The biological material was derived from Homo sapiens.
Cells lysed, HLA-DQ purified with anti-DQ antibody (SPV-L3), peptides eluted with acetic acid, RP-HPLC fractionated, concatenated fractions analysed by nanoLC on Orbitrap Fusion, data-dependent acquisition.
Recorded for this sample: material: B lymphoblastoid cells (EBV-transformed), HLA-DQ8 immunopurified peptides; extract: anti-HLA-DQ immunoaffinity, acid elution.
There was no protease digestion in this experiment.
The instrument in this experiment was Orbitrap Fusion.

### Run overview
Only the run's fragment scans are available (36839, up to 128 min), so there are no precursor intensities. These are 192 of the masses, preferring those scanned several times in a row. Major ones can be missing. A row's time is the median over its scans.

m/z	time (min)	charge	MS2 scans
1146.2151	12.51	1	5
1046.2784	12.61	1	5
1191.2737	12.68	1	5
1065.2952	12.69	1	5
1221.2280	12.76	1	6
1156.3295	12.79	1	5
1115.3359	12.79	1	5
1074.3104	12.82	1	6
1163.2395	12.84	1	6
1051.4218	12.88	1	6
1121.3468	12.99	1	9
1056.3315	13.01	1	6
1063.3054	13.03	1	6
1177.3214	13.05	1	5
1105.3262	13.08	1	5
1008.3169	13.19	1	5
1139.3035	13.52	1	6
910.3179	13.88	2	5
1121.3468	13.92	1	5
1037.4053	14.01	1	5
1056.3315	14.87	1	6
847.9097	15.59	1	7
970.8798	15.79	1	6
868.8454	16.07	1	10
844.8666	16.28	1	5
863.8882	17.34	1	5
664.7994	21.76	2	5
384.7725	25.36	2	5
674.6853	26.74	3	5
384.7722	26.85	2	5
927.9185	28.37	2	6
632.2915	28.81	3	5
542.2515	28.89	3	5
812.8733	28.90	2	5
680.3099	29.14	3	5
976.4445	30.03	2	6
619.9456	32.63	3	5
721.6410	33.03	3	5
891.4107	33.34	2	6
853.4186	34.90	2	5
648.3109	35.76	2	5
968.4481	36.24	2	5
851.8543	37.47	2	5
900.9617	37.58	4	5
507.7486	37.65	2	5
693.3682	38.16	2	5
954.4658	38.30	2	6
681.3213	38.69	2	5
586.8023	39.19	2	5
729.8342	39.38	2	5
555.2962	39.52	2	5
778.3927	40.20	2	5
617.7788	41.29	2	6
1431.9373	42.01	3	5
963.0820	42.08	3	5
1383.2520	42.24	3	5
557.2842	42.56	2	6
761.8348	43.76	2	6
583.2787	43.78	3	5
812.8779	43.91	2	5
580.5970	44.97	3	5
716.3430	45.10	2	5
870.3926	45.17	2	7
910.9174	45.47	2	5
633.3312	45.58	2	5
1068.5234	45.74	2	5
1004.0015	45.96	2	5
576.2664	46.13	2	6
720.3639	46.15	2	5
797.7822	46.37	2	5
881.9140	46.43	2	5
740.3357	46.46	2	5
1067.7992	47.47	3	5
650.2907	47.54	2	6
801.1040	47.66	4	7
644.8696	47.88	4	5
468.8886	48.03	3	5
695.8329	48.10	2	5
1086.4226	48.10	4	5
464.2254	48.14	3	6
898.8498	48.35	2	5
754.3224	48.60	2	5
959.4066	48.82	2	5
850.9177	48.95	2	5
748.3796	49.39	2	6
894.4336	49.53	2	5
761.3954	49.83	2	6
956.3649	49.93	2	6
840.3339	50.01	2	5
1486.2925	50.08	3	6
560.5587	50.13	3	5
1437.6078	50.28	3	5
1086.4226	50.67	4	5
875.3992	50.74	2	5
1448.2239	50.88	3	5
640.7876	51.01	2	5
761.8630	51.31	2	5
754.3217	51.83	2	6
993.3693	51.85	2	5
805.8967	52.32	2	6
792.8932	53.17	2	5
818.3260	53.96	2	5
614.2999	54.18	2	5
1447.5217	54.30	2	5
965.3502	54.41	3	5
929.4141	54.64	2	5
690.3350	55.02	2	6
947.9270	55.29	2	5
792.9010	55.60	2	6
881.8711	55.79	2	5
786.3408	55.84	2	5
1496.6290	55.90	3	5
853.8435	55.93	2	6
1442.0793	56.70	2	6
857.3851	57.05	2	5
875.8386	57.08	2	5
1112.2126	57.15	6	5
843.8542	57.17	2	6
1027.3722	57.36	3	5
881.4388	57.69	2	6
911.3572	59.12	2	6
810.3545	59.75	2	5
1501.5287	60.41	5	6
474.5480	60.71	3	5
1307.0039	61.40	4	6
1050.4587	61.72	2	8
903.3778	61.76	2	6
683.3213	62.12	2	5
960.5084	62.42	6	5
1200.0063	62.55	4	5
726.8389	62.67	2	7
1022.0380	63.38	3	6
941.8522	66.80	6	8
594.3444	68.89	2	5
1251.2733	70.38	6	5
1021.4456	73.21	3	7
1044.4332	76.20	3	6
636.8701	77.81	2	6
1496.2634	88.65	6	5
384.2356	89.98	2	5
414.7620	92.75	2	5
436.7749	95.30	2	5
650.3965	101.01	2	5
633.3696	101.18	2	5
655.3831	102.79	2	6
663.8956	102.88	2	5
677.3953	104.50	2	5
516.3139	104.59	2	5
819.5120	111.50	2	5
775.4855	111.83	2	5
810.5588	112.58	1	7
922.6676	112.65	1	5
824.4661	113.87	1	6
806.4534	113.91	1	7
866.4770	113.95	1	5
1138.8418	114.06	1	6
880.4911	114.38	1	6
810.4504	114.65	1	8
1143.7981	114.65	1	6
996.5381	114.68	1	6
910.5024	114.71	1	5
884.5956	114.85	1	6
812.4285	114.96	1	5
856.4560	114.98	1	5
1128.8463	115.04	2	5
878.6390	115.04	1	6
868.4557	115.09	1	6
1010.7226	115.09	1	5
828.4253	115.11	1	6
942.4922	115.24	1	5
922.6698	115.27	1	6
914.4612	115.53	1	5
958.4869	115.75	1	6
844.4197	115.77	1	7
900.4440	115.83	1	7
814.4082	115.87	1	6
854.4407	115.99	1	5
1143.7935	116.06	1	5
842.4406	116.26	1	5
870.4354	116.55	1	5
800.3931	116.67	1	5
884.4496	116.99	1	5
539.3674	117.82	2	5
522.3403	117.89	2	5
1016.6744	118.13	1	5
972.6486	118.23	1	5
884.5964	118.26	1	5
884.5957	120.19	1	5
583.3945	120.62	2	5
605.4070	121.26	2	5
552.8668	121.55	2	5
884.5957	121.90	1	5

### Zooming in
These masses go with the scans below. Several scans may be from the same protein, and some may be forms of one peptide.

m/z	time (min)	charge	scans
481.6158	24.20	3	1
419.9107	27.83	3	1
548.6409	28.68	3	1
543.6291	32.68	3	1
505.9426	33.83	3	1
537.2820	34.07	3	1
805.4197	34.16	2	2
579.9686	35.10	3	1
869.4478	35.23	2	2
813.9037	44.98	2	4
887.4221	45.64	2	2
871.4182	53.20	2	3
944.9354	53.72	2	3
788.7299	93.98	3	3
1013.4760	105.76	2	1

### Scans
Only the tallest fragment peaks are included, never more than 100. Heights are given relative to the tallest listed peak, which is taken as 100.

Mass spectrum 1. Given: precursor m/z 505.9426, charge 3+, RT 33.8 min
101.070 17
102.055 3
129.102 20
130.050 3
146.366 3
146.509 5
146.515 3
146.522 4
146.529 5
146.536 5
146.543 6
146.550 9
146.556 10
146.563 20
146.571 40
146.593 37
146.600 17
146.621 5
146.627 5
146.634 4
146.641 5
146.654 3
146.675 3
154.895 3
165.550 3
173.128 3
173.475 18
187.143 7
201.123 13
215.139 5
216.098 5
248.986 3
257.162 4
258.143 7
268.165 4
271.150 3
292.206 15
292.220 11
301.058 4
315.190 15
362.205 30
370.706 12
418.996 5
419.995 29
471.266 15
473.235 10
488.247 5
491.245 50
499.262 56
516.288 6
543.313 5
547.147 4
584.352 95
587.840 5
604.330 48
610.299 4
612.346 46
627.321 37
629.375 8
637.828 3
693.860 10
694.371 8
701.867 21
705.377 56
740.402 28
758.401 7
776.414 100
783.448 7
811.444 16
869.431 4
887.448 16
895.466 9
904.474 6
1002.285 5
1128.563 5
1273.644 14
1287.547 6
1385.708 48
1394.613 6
Suggested sequence: IDRNIQATLESQK, high, 99%
Protein: Tumor necrosis factor alpha-induced protein 3 (TNFAIP3, P21580)
Ions assigned:
Q immonium	101.070
E immonium	102.055
y1-18	129.102
int. TL-28	187.143
a2	201.123
int. TL	215.139
int. SQ	216.098
y2-18	257.162
y2-17	258.143
int. RN	271.150
y3	362.205
b6(2+)	370.706
a4	471.266
y4-18	473.235
y4	491.245
b4	499.262
a5	584.352
y5	604.330
b5	612.346
y12(2+)	701.867
y6	705.377
b6	740.402
y7-18	758.401
y7	776.414
a7	783.448
b7	811.444
y8-17	887.448
b8-17	895.466
y8	904.474
y12-17	1385.708

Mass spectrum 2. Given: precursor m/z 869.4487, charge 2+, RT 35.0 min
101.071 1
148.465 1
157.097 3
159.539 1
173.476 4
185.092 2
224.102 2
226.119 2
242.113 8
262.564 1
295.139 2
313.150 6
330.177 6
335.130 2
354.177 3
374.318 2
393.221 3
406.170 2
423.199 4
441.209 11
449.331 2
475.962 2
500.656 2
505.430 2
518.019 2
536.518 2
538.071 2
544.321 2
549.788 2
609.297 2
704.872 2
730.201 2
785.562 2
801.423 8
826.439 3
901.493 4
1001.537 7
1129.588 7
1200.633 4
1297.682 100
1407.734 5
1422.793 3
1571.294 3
Suggested sequence: SPGAQPAGATVQEQLRQ, high, 99%
Protein: 5'-3' exonuclease PLD4 (PLD4, Q96BZ4)
Ions assigned:
Q immonium	101.071
a2	157.097
b2	185.092
b3-18	224.102
int. QP	226.119
b3	242.113
b4-18	295.139
b4	313.150
int. PGAQ	354.177
b5-18	423.199
b5	441.209
y4	544.321
b7	609.297
y6	801.423
y8	1001.537
y10	1129.588
y11	1200.633
y12	1297.682
y13-18	1407.734

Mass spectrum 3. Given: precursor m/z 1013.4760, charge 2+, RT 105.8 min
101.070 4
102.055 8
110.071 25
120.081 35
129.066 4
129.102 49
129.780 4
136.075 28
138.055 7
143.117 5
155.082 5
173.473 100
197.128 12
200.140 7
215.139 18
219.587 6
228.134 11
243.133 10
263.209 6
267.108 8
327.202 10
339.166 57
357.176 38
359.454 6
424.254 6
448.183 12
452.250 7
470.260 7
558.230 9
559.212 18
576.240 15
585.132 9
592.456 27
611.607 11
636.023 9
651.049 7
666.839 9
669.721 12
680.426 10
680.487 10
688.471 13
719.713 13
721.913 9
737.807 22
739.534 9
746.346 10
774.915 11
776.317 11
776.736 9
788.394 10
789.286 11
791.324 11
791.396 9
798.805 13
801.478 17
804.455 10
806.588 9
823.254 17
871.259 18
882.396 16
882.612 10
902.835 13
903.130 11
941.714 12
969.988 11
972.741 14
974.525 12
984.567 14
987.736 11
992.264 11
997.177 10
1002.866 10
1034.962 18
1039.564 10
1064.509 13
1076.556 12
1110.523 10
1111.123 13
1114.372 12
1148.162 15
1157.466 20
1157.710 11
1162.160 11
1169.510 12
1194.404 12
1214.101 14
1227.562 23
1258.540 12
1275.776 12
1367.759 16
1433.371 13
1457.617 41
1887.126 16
Suggested sequence: EINLVDDYFELVQHEY, high, 99%
Protein: Tumor necrosis factor alpha-induced protein 3 (TNFAIP3, P21580)
Ions assigned:
Q immonium	101.070
a1	102.055
H immonium	110.071
F immonium	120.081
Y immonium	136.075
a2	215.139
b2	243.133
int. NLV	327.202
b3-18	339.166
b3	357.176
y3	448.183
b4-18	452.250
b4	470.260
y4-18	558.230
y4-17	559.212
y4	576.240
y6	788.394
y8	1064.509
y9	1227.562
y11	1457.617

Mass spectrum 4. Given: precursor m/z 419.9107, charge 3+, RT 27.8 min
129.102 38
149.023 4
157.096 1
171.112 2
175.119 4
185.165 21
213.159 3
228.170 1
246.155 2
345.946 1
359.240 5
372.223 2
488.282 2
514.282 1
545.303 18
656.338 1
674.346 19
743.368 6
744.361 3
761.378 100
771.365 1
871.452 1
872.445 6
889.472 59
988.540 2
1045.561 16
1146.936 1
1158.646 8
Suggested sequence: VIGVKSEGEIAR, high, 99%
Protein: Rab GDP dissociation inhibitor beta (GDI2, P50395)
Ions assigned:
int. GV-28	129.102
int. GV	157.096
int. IG	171.112
y1	175.119
a2	185.165
b2	213.159
int. VK	228.170
y2	246.155
y3	359.240
int. GVKS	372.223
y4	488.282
y10-18(2+)	514.282
y5	545.303
y6-18	656.338
y6	674.346
y7-18	743.368
y7	761.378
y8-17	872.445
y8	889.472
y9	988.540
y10	1045.561
y11	1158.646

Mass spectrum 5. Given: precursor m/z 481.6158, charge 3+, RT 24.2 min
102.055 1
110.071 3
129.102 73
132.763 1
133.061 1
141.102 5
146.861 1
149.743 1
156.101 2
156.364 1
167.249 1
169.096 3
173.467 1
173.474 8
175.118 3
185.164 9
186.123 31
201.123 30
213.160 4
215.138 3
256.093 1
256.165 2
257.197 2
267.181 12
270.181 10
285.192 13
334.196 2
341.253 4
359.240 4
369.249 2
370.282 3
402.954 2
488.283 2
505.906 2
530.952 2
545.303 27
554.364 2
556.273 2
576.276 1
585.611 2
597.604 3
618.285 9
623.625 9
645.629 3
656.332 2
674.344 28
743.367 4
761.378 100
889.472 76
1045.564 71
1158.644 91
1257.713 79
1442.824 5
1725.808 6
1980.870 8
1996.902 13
Compared with scan 4, this peptide measures about 185.12 Da heavier. Recurring here: scan 4's y3, y4, y5, y6, y7, y8, y10 and y11.
Suggested sequence: GKVIGVKSEGEIAR, high, 99%
Protein: Rab GDP dissociation inhibitor beta (GDI2, P50395)
Ions assigned:
E immonium	102.055
b2-17	169.096
y1	175.118
int. VI-28	185.164
b2	186.123
int. VI	213.160
a3	257.197
b3-18	267.181
int. VIG	270.181
b3	285.192
int. KVI	341.253
y3	359.240
int. VIGV	369.249
y4	488.283
y5	545.303
b6	554.364
y6-18	656.332
y6	674.344
y7-18	743.367
y7	761.378
y8	889.472
y10	1045.564
y11	1158.644
y12	1257.713
parent	1442.824

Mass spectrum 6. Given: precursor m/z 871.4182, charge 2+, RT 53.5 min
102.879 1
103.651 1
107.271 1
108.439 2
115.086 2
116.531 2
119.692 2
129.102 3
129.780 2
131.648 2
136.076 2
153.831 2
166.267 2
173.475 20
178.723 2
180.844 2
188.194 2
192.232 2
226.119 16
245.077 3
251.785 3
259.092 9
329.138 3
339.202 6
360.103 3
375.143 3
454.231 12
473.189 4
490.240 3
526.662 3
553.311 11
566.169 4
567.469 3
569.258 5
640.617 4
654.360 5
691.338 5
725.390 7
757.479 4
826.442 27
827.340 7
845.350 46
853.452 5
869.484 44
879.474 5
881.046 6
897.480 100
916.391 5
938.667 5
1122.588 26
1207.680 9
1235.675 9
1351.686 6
Suggested sequence: DRAPLTATAPQLDDEE, fairly high, 90%
Protein: Marginal zone B- and B1-cell-specific protein (MZB1, Q8WU39)
Ions assigned:
int. PQ	226.119
int. DE	245.077
y2-18	259.092
int. PQL	339.202
int. DDE	360.103
int. PQLD	454.231
int. LDDE	473.189
b5	553.311
int. PQLDD	569.258
b6	654.360
b7	725.390
b8	826.442
y7-18	827.340
y7	845.350
a9	869.484
b9-18	879.474
b9	897.480
y8	916.391
b11	1122.588
a12	1207.680
b12	1235.675

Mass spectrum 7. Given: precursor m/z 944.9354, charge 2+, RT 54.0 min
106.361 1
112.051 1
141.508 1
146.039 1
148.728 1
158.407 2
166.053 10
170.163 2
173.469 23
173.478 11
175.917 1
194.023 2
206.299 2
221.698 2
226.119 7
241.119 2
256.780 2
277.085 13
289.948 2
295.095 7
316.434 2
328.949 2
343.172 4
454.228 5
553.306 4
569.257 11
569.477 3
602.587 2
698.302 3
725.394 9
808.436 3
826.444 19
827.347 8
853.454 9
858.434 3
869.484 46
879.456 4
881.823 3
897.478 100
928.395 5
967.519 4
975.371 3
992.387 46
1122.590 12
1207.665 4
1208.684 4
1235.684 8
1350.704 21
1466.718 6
Against scan 6, the neutral mass is about 147.03 Da heavier. Shared peaks include that scan's b5, b7, b8, b9, b11 and b12. Shifted by that mass: scan 6's y7 to 992.387 (y8 here).
Suggested sequence: DRAPLTATAPQLDDEEM[+15.9949], high, 99%
Protein: Marginal zone B- and B1-cell-specific protein (MZB1, Q8WU39)
Ions assigned:
y1	166.053
int. PQ	226.119
y2-18	277.085
y2	295.095
b3	343.172
int. PQLD	454.228
b5	553.306
int. PQLDD	569.257
int. PQLDDE	698.302
b7	725.394
b8-18	808.436
b8	826.444
a9	869.484
b9	897.478
y8-64	928.395
y8-17	975.371
y8	992.387
b11	1122.590
b12	1235.684
b13	1350.704

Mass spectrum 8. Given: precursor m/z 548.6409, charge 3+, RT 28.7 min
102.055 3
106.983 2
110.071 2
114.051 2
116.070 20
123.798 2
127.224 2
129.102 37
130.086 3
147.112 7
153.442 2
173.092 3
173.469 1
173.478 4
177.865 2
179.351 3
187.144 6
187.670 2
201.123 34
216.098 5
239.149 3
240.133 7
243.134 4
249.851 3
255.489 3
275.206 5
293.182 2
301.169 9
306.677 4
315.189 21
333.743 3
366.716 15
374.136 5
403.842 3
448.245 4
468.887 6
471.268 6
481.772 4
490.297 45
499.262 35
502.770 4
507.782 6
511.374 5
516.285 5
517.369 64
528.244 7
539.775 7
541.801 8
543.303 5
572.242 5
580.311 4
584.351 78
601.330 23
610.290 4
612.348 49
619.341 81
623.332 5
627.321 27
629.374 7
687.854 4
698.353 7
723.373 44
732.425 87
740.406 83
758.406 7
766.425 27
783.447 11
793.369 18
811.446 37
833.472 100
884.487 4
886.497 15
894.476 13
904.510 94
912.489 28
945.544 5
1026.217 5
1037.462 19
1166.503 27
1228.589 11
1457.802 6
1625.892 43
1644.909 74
Against scan 1, this peptide measures about 128.09 Da heavier. The peaks in common include scan 1's b4, b5, b6 and b7. Moved by the same mass: scan 1's y3 to 490.297 (y4 here), y4 to 619.341 (y5 here), y5 to 732.425 (y6 here), y6 to 833.472 (y7 here), y7 to 904.510 (y8 here).
Suggested sequence: IDRNIQATLESQKK, high, 99%
Protein: Tumor necrosis factor alpha-induced protein 3 (TNFAIP3, P21580)
Ions assigned:
E immonium	102.055
y1-18	129.102
y1-17	130.086
y1	147.112
int. AT	173.092
a2	201.123
int. SQ	216.098
int. LE	243.134
y2	275.206
y5-18(2+)	301.169
b5(2+)	306.677
y6(2+)	366.716
a4	471.268
y4	490.297
b4	499.262
y9-18(2+)	507.782
a5	584.351
y5-18	601.330
b5	612.348
y5	619.341
b6-17	723.373
y6	732.425
b6	740.406
a7	783.447
b7	811.446
y7	833.472
y8-18	886.497
b8-18	894.476
y8	904.510
b8	912.489

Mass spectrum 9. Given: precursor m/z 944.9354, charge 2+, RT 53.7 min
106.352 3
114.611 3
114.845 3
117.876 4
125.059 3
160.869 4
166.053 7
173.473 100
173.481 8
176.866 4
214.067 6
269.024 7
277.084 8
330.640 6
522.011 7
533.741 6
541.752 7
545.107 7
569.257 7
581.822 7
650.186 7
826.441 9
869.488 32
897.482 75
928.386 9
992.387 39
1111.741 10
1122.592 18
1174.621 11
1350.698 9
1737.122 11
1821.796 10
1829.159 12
Same precursor as scan 7 and at about the same time. Recurring here: that scan's b8, b9, b11, b13, y1 and y8.
Suggested sequence: DRAPLTATAPQLDDEEM[+15.9949], fairly high, 90%
Protein: Marginal zone B- and B1-cell-specific protein (MZB1, Q8WU39)
Ions assigned:
y1	166.053
y2-18	277.084
int. PQLDD	569.257
b8	826.441
a9	869.488
b9	897.482
y8-64	928.386
y8	992.387
b11	1122.592
b13	1350.698

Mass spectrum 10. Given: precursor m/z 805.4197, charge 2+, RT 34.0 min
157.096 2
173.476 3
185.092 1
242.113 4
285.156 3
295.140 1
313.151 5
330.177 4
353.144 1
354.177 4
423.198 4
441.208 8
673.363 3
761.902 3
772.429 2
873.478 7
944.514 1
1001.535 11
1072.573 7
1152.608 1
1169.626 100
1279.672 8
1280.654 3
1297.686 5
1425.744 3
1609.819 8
Relative to scan 2, the neutral mass is about 128.06 Da lighter. Recurring here: scan 2's b2, b3, b4 and b5. Shifted by that mass: that scan's y6 to 673.363 (y5 here), y8 to 873.478 (y7 here), y10 to 1001.535 (y9 here), y11 to 1072.573 (y10 here), y12 to 1169.626 (y11 here).
Suggested sequence: SPGAQPAGATVQEQLR, high, 99%
Protein: 5'-3' exonuclease PLD4 (PLD4, Q96BZ4)
Ions assigned:
a2	157.096
b2	185.092
b3	242.113
a4	285.156
b4-18	295.140
b4	313.151
int. PGAQ	354.177
b5-18	423.198
b5	441.208
y5	673.363
y15(2+)	761.902
y6	772.429
y7	873.478
y8	944.514
y9	1001.535
y10	1072.573
y11-17	1152.608
y11	1169.626
y12-18	1279.672
y12-17	1280.654
y12	1297.686
y14	1425.744
parent	1609.819

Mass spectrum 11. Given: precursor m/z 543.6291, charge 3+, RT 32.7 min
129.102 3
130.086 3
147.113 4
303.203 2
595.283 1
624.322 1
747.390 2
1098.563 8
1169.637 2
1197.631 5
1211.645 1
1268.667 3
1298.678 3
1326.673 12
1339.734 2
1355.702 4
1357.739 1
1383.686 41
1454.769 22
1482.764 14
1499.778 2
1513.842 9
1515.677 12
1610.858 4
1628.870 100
Suggested sequence: DRVRNLQSEVEGVK, high, 99%
Protein: Vesicle-associated membrane protein 8 (VAMP8, Q9BV40)
Ions assigned:
y1-18	129.102
y1-17	130.086
y1	147.113
y3	303.203
b5-17	624.322
y7	747.390
b9	1098.563
a10	1169.637
b10	1197.631
a11	1298.678
b11	1326.673
y12-18	1339.734
a12	1355.702
y12	1357.739
b12	1383.686
a13	1454.769
b13	1482.764
y13	1513.842
parent	1628.870

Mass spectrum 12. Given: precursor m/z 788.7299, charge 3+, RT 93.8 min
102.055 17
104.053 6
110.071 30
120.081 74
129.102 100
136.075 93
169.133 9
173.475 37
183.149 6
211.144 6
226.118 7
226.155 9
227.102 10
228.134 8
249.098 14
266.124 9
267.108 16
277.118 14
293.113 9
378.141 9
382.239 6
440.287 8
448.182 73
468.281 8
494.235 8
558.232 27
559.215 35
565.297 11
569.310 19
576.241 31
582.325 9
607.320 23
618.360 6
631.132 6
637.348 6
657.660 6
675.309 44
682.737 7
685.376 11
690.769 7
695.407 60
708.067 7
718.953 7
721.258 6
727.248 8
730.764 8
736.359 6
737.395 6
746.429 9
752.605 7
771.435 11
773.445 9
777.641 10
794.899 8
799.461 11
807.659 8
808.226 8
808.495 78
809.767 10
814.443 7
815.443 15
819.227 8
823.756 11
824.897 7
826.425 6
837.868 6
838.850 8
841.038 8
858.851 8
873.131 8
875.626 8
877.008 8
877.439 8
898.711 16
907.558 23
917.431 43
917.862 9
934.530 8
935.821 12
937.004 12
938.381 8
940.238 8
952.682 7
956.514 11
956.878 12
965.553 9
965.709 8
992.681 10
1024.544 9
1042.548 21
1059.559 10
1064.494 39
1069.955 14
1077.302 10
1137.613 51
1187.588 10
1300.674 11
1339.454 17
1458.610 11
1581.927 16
Against scan 3, this peptide measures about 338.23 Da heavier. The peaks in common include scan 3's y3, y4 and y8. Shifted by that mass: scan 3's b3 to 695.407 (b6 here), b4 to 808.495 (b7 here).
Suggested sequence: LPKEINLVDDYFELVQHEY, high, 98%
Protein: Tumor necrosis factor alpha-induced protein 3 (TNFAIP3, P21580)
Ions assigned:
E immonium	102.055
H immonium	110.071
F immonium	120.081
Y immonium	136.075
a2	183.149
b2	211.144
int. PK	226.155
int. IN	228.134
int. HE-18	249.098
int. QH	266.124
int. HE	267.108
int. FE	277.118
y2-18	293.113
a4	440.287
y3	448.182
b4	468.281
int. VQHE	494.235
y4-18	558.232
y4-17	559.215
b10(2+)	569.310
y4	576.241
int. PKEIN	582.325
y5	675.309
b6	695.407
b7	808.495
b8	907.558
y7	917.431
y8	1064.494
b10	1137.613
b11	1300.674

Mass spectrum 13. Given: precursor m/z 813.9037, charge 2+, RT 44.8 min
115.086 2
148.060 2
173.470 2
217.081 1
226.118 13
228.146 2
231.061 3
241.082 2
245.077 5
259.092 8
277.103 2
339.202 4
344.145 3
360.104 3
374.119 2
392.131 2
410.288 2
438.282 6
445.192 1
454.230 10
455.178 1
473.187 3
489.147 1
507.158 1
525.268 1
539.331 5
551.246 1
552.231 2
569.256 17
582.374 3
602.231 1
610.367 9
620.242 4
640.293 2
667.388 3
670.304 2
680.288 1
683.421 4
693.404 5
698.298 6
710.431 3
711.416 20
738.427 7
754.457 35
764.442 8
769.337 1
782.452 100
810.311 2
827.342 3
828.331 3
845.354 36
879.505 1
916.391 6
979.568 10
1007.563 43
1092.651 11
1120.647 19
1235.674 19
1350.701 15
Against scan 6, this peptide measures about 115.03 Da lighter. The peaks in common include scan 6's y7 and y8. Shifted by that mass: that scan's b5 to 438.282 (b4 here), b6 to 539.331 (b5 here), b7 to 610.367 (b6 here), b8 to 711.416 (b7 here), b9 to 782.452 (b8 here).
Suggested sequence: RAPLTATAPQLDDEE, high, 99%
Protein: Marginal zone B- and B1-cell-specific protein (MZB1, Q8WU39)
Ions assigned:
y1	148.060
int. DE-28	217.081
int. PQ	226.118
b2	228.146
int. DD	231.061
int. DE	245.077
y2-18	259.092
y2	277.103
int. PQL	339.202
int. LDD	344.145
int. DDE	360.104
y3-18	374.119
y3	392.131
a4	410.288
b4	438.282
int. PQLD	454.230
int. LDDE	473.187
y4-18	489.147
y4	507.158
b5	539.331
int. PQLDD	569.256
a6	582.374
y5-18	602.231
b6	610.367
y5	620.242
a7	683.421
b7-18	693.404
int. PQLDDE	698.298
b7	711.416
a8	754.457
b8-18	764.442
b8	782.452
y7-18	827.342
y7-17	828.331
y7	845.354
b9	879.505
y8	916.391
a10	979.568
b10	1007.563
a11	1092.651
b11	1120.647
b12	1235.674
b13	1350.701

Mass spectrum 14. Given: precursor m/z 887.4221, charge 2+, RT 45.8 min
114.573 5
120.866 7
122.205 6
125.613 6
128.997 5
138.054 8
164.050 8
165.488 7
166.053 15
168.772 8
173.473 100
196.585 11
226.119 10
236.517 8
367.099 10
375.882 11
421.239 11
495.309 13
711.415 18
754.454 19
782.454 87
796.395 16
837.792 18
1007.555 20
Relative to scan 7, the neutral mass is about 115.03 Da lighter. Shared peaks include scan 7's y1. Shifted by that mass: that scan's b8 to 711.415 (b7 here), b9 to 782.454 (b8 here), b11 to 1007.555 (b10 here).
Suggested sequence: RAPLTATAPQLDDEEM[+15.9949], fairly high, 90%
Protein: Marginal zone B- and B1-cell-specific protein (MZB1, Q8WU39)
Ions assigned:
y1	166.053
b7	711.415
a8	754.454
b8	782.454
b15-17(2+)	796.395
b10	1007.555

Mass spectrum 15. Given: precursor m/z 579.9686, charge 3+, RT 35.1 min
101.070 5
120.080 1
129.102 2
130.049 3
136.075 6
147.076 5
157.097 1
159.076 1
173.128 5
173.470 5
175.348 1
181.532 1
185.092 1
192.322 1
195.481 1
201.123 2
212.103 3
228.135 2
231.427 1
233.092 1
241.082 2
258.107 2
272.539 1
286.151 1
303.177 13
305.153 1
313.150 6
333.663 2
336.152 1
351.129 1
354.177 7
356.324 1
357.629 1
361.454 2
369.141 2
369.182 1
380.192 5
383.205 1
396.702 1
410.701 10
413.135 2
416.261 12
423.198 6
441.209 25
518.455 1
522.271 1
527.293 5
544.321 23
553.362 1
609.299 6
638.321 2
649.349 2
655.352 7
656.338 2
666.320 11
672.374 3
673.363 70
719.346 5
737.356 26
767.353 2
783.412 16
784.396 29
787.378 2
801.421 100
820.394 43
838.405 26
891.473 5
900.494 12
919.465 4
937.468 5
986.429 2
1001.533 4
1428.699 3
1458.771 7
The same neutral mass as scan 2, at another charge and at about the same time. Recurring here: scan 2's b2, b4, b5, b7, y4, y6 and y8.
Suggested sequence: SPGAQPAGATVQEQLRQ, high, 98%
Protein: 5'-3' exonuclease PLD4 (PLD4, Q96BZ4)
Ions assigned:
Q immonium	101.070
y1-17	130.049
y1	147.076
a2	157.097
int. TV-28	173.128
b2	185.092
int. TV	201.123
int. VQ	228.135
int. QE	258.107
y2-17	286.151
y2	303.177
b4	313.150
int. PGAQ	354.177
y3	416.261
b5-18	423.198
b5	441.209
y4-17	527.293
y4	544.321
b7	609.299
a8	638.321
y12(2+)	649.349
y5-18	655.352
y5-17	656.338
b8	666.320
y5	673.363
b9-18	719.346
b9	737.356
y6-18	783.412
y6-17	784.396
y6	801.421
b10-18	820.394
b10	838.405
y7	900.494
b11-18	919.465
b11	937.468
y8	1001.533

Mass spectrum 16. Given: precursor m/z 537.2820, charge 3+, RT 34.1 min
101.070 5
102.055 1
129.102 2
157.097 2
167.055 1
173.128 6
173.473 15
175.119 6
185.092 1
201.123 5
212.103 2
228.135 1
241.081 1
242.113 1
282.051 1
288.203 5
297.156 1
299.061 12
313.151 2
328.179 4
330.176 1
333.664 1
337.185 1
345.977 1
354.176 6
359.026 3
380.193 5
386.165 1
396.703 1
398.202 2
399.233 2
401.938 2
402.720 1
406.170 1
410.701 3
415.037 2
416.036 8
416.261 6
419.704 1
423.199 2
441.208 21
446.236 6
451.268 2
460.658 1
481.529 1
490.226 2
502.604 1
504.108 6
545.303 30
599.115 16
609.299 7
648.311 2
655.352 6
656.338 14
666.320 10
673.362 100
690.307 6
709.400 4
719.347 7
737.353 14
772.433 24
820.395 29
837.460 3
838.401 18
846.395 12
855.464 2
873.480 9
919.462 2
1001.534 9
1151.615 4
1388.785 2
Same neutral mass as scan 10, in a different charge state and at about the same time. Shared peaks include that scan's b2, b3, b4, b5, y5, y6, y7 and y9.
Suggested sequence: SPGAQPAGATVQEQLR, high, 99%
Protein: 5'-3' exonuclease PLD4 (PLD4, Q96BZ4)
Ions assigned:
Q immonium	101.070
E immonium	102.055
a2	157.097
int. TV-28	173.128
y1	175.119
b2	185.092
int. TV	201.123
int. VQ	228.135
b3	242.113
y2	288.203
int. AQP	297.156
b4	313.151
y5-18(2+)	328.179
y5(2+)	337.185
int. PGAQ	354.176
int. QEQ	386.165
int. PAGAT	398.202
y3-17	399.233
y3	416.261
b5-18	423.199
b5	441.208
y4	545.303
b7	609.299
b8-18	648.311
y5-18	655.352
y5-17	656.338
b8	666.320
y5	673.362
b9-18	719.347
b9	737.353
y6	772.433
b10-18	820.395
b10	838.401
y7-18	855.464
y7	873.480
b11-18	919.462
y9	1001.534
y11-18	1151.615

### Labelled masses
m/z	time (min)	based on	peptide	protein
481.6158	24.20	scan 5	GKVIGVKSEGEIAR	GDI2
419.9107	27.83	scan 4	VIGVKSEGEIAR	GDI2
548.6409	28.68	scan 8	IDRNIQATLESQKK	TNFAIP3
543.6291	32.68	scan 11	DRVRNLQSEVEGVK	VAMP8
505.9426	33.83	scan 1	IDRNIQATLESQK	TNFAIP3
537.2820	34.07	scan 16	SPGAQPAGATVQEQLR	PLD4
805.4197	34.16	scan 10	SPGAQPAGATVQEQLR	PLD4
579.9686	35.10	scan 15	SPGAQPAGATVQEQLRQ	PLD4
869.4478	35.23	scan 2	SPGAQPAGATVQEQLRQ	PLD4
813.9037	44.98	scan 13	RAPLTATAPQLDDEE	MZB1
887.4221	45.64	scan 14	RAPLTATAPQLDDEEM[+15.9949]	MZB1
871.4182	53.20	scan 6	DRAPLTATAPQLDDEE	MZB1
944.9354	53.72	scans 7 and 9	DRAPLTATAPQLDDEEM[+15.9949]	MZB1
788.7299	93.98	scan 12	LPKEINLVDDYFELVQHEY	TNFAIP3
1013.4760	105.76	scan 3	EINLVDDYFELVQHEY	TNFAIP3

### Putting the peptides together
- Scans 1, 3, 8 and 12: 4 peptides of Tumor necrosis factor alpha-induced protein 3 (TNFAIP3, P21580). These scans cover residues 69-82 and 335-353 of its 790 residues.
- Scans 2, 10, 15 and 16: 2 peptides of 5'-3' exonuclease PLD4 (PLD4, Q96BZ4). These scans cover residues 463-479 of its 506 residues.
- Scans 4 and 5: 2 peptides of Rab GDP dissociation inhibitor beta (GDI2, P50395). These scans cover residues 263-276 of its 445 residues.
- Scans 6, 7, 9, 13 and 14: 4 peptides of Marginal zone B- and B1-cell-specific protein (MZB1, Q8WU39). These scans cover residues 23-39 of its 189 residues.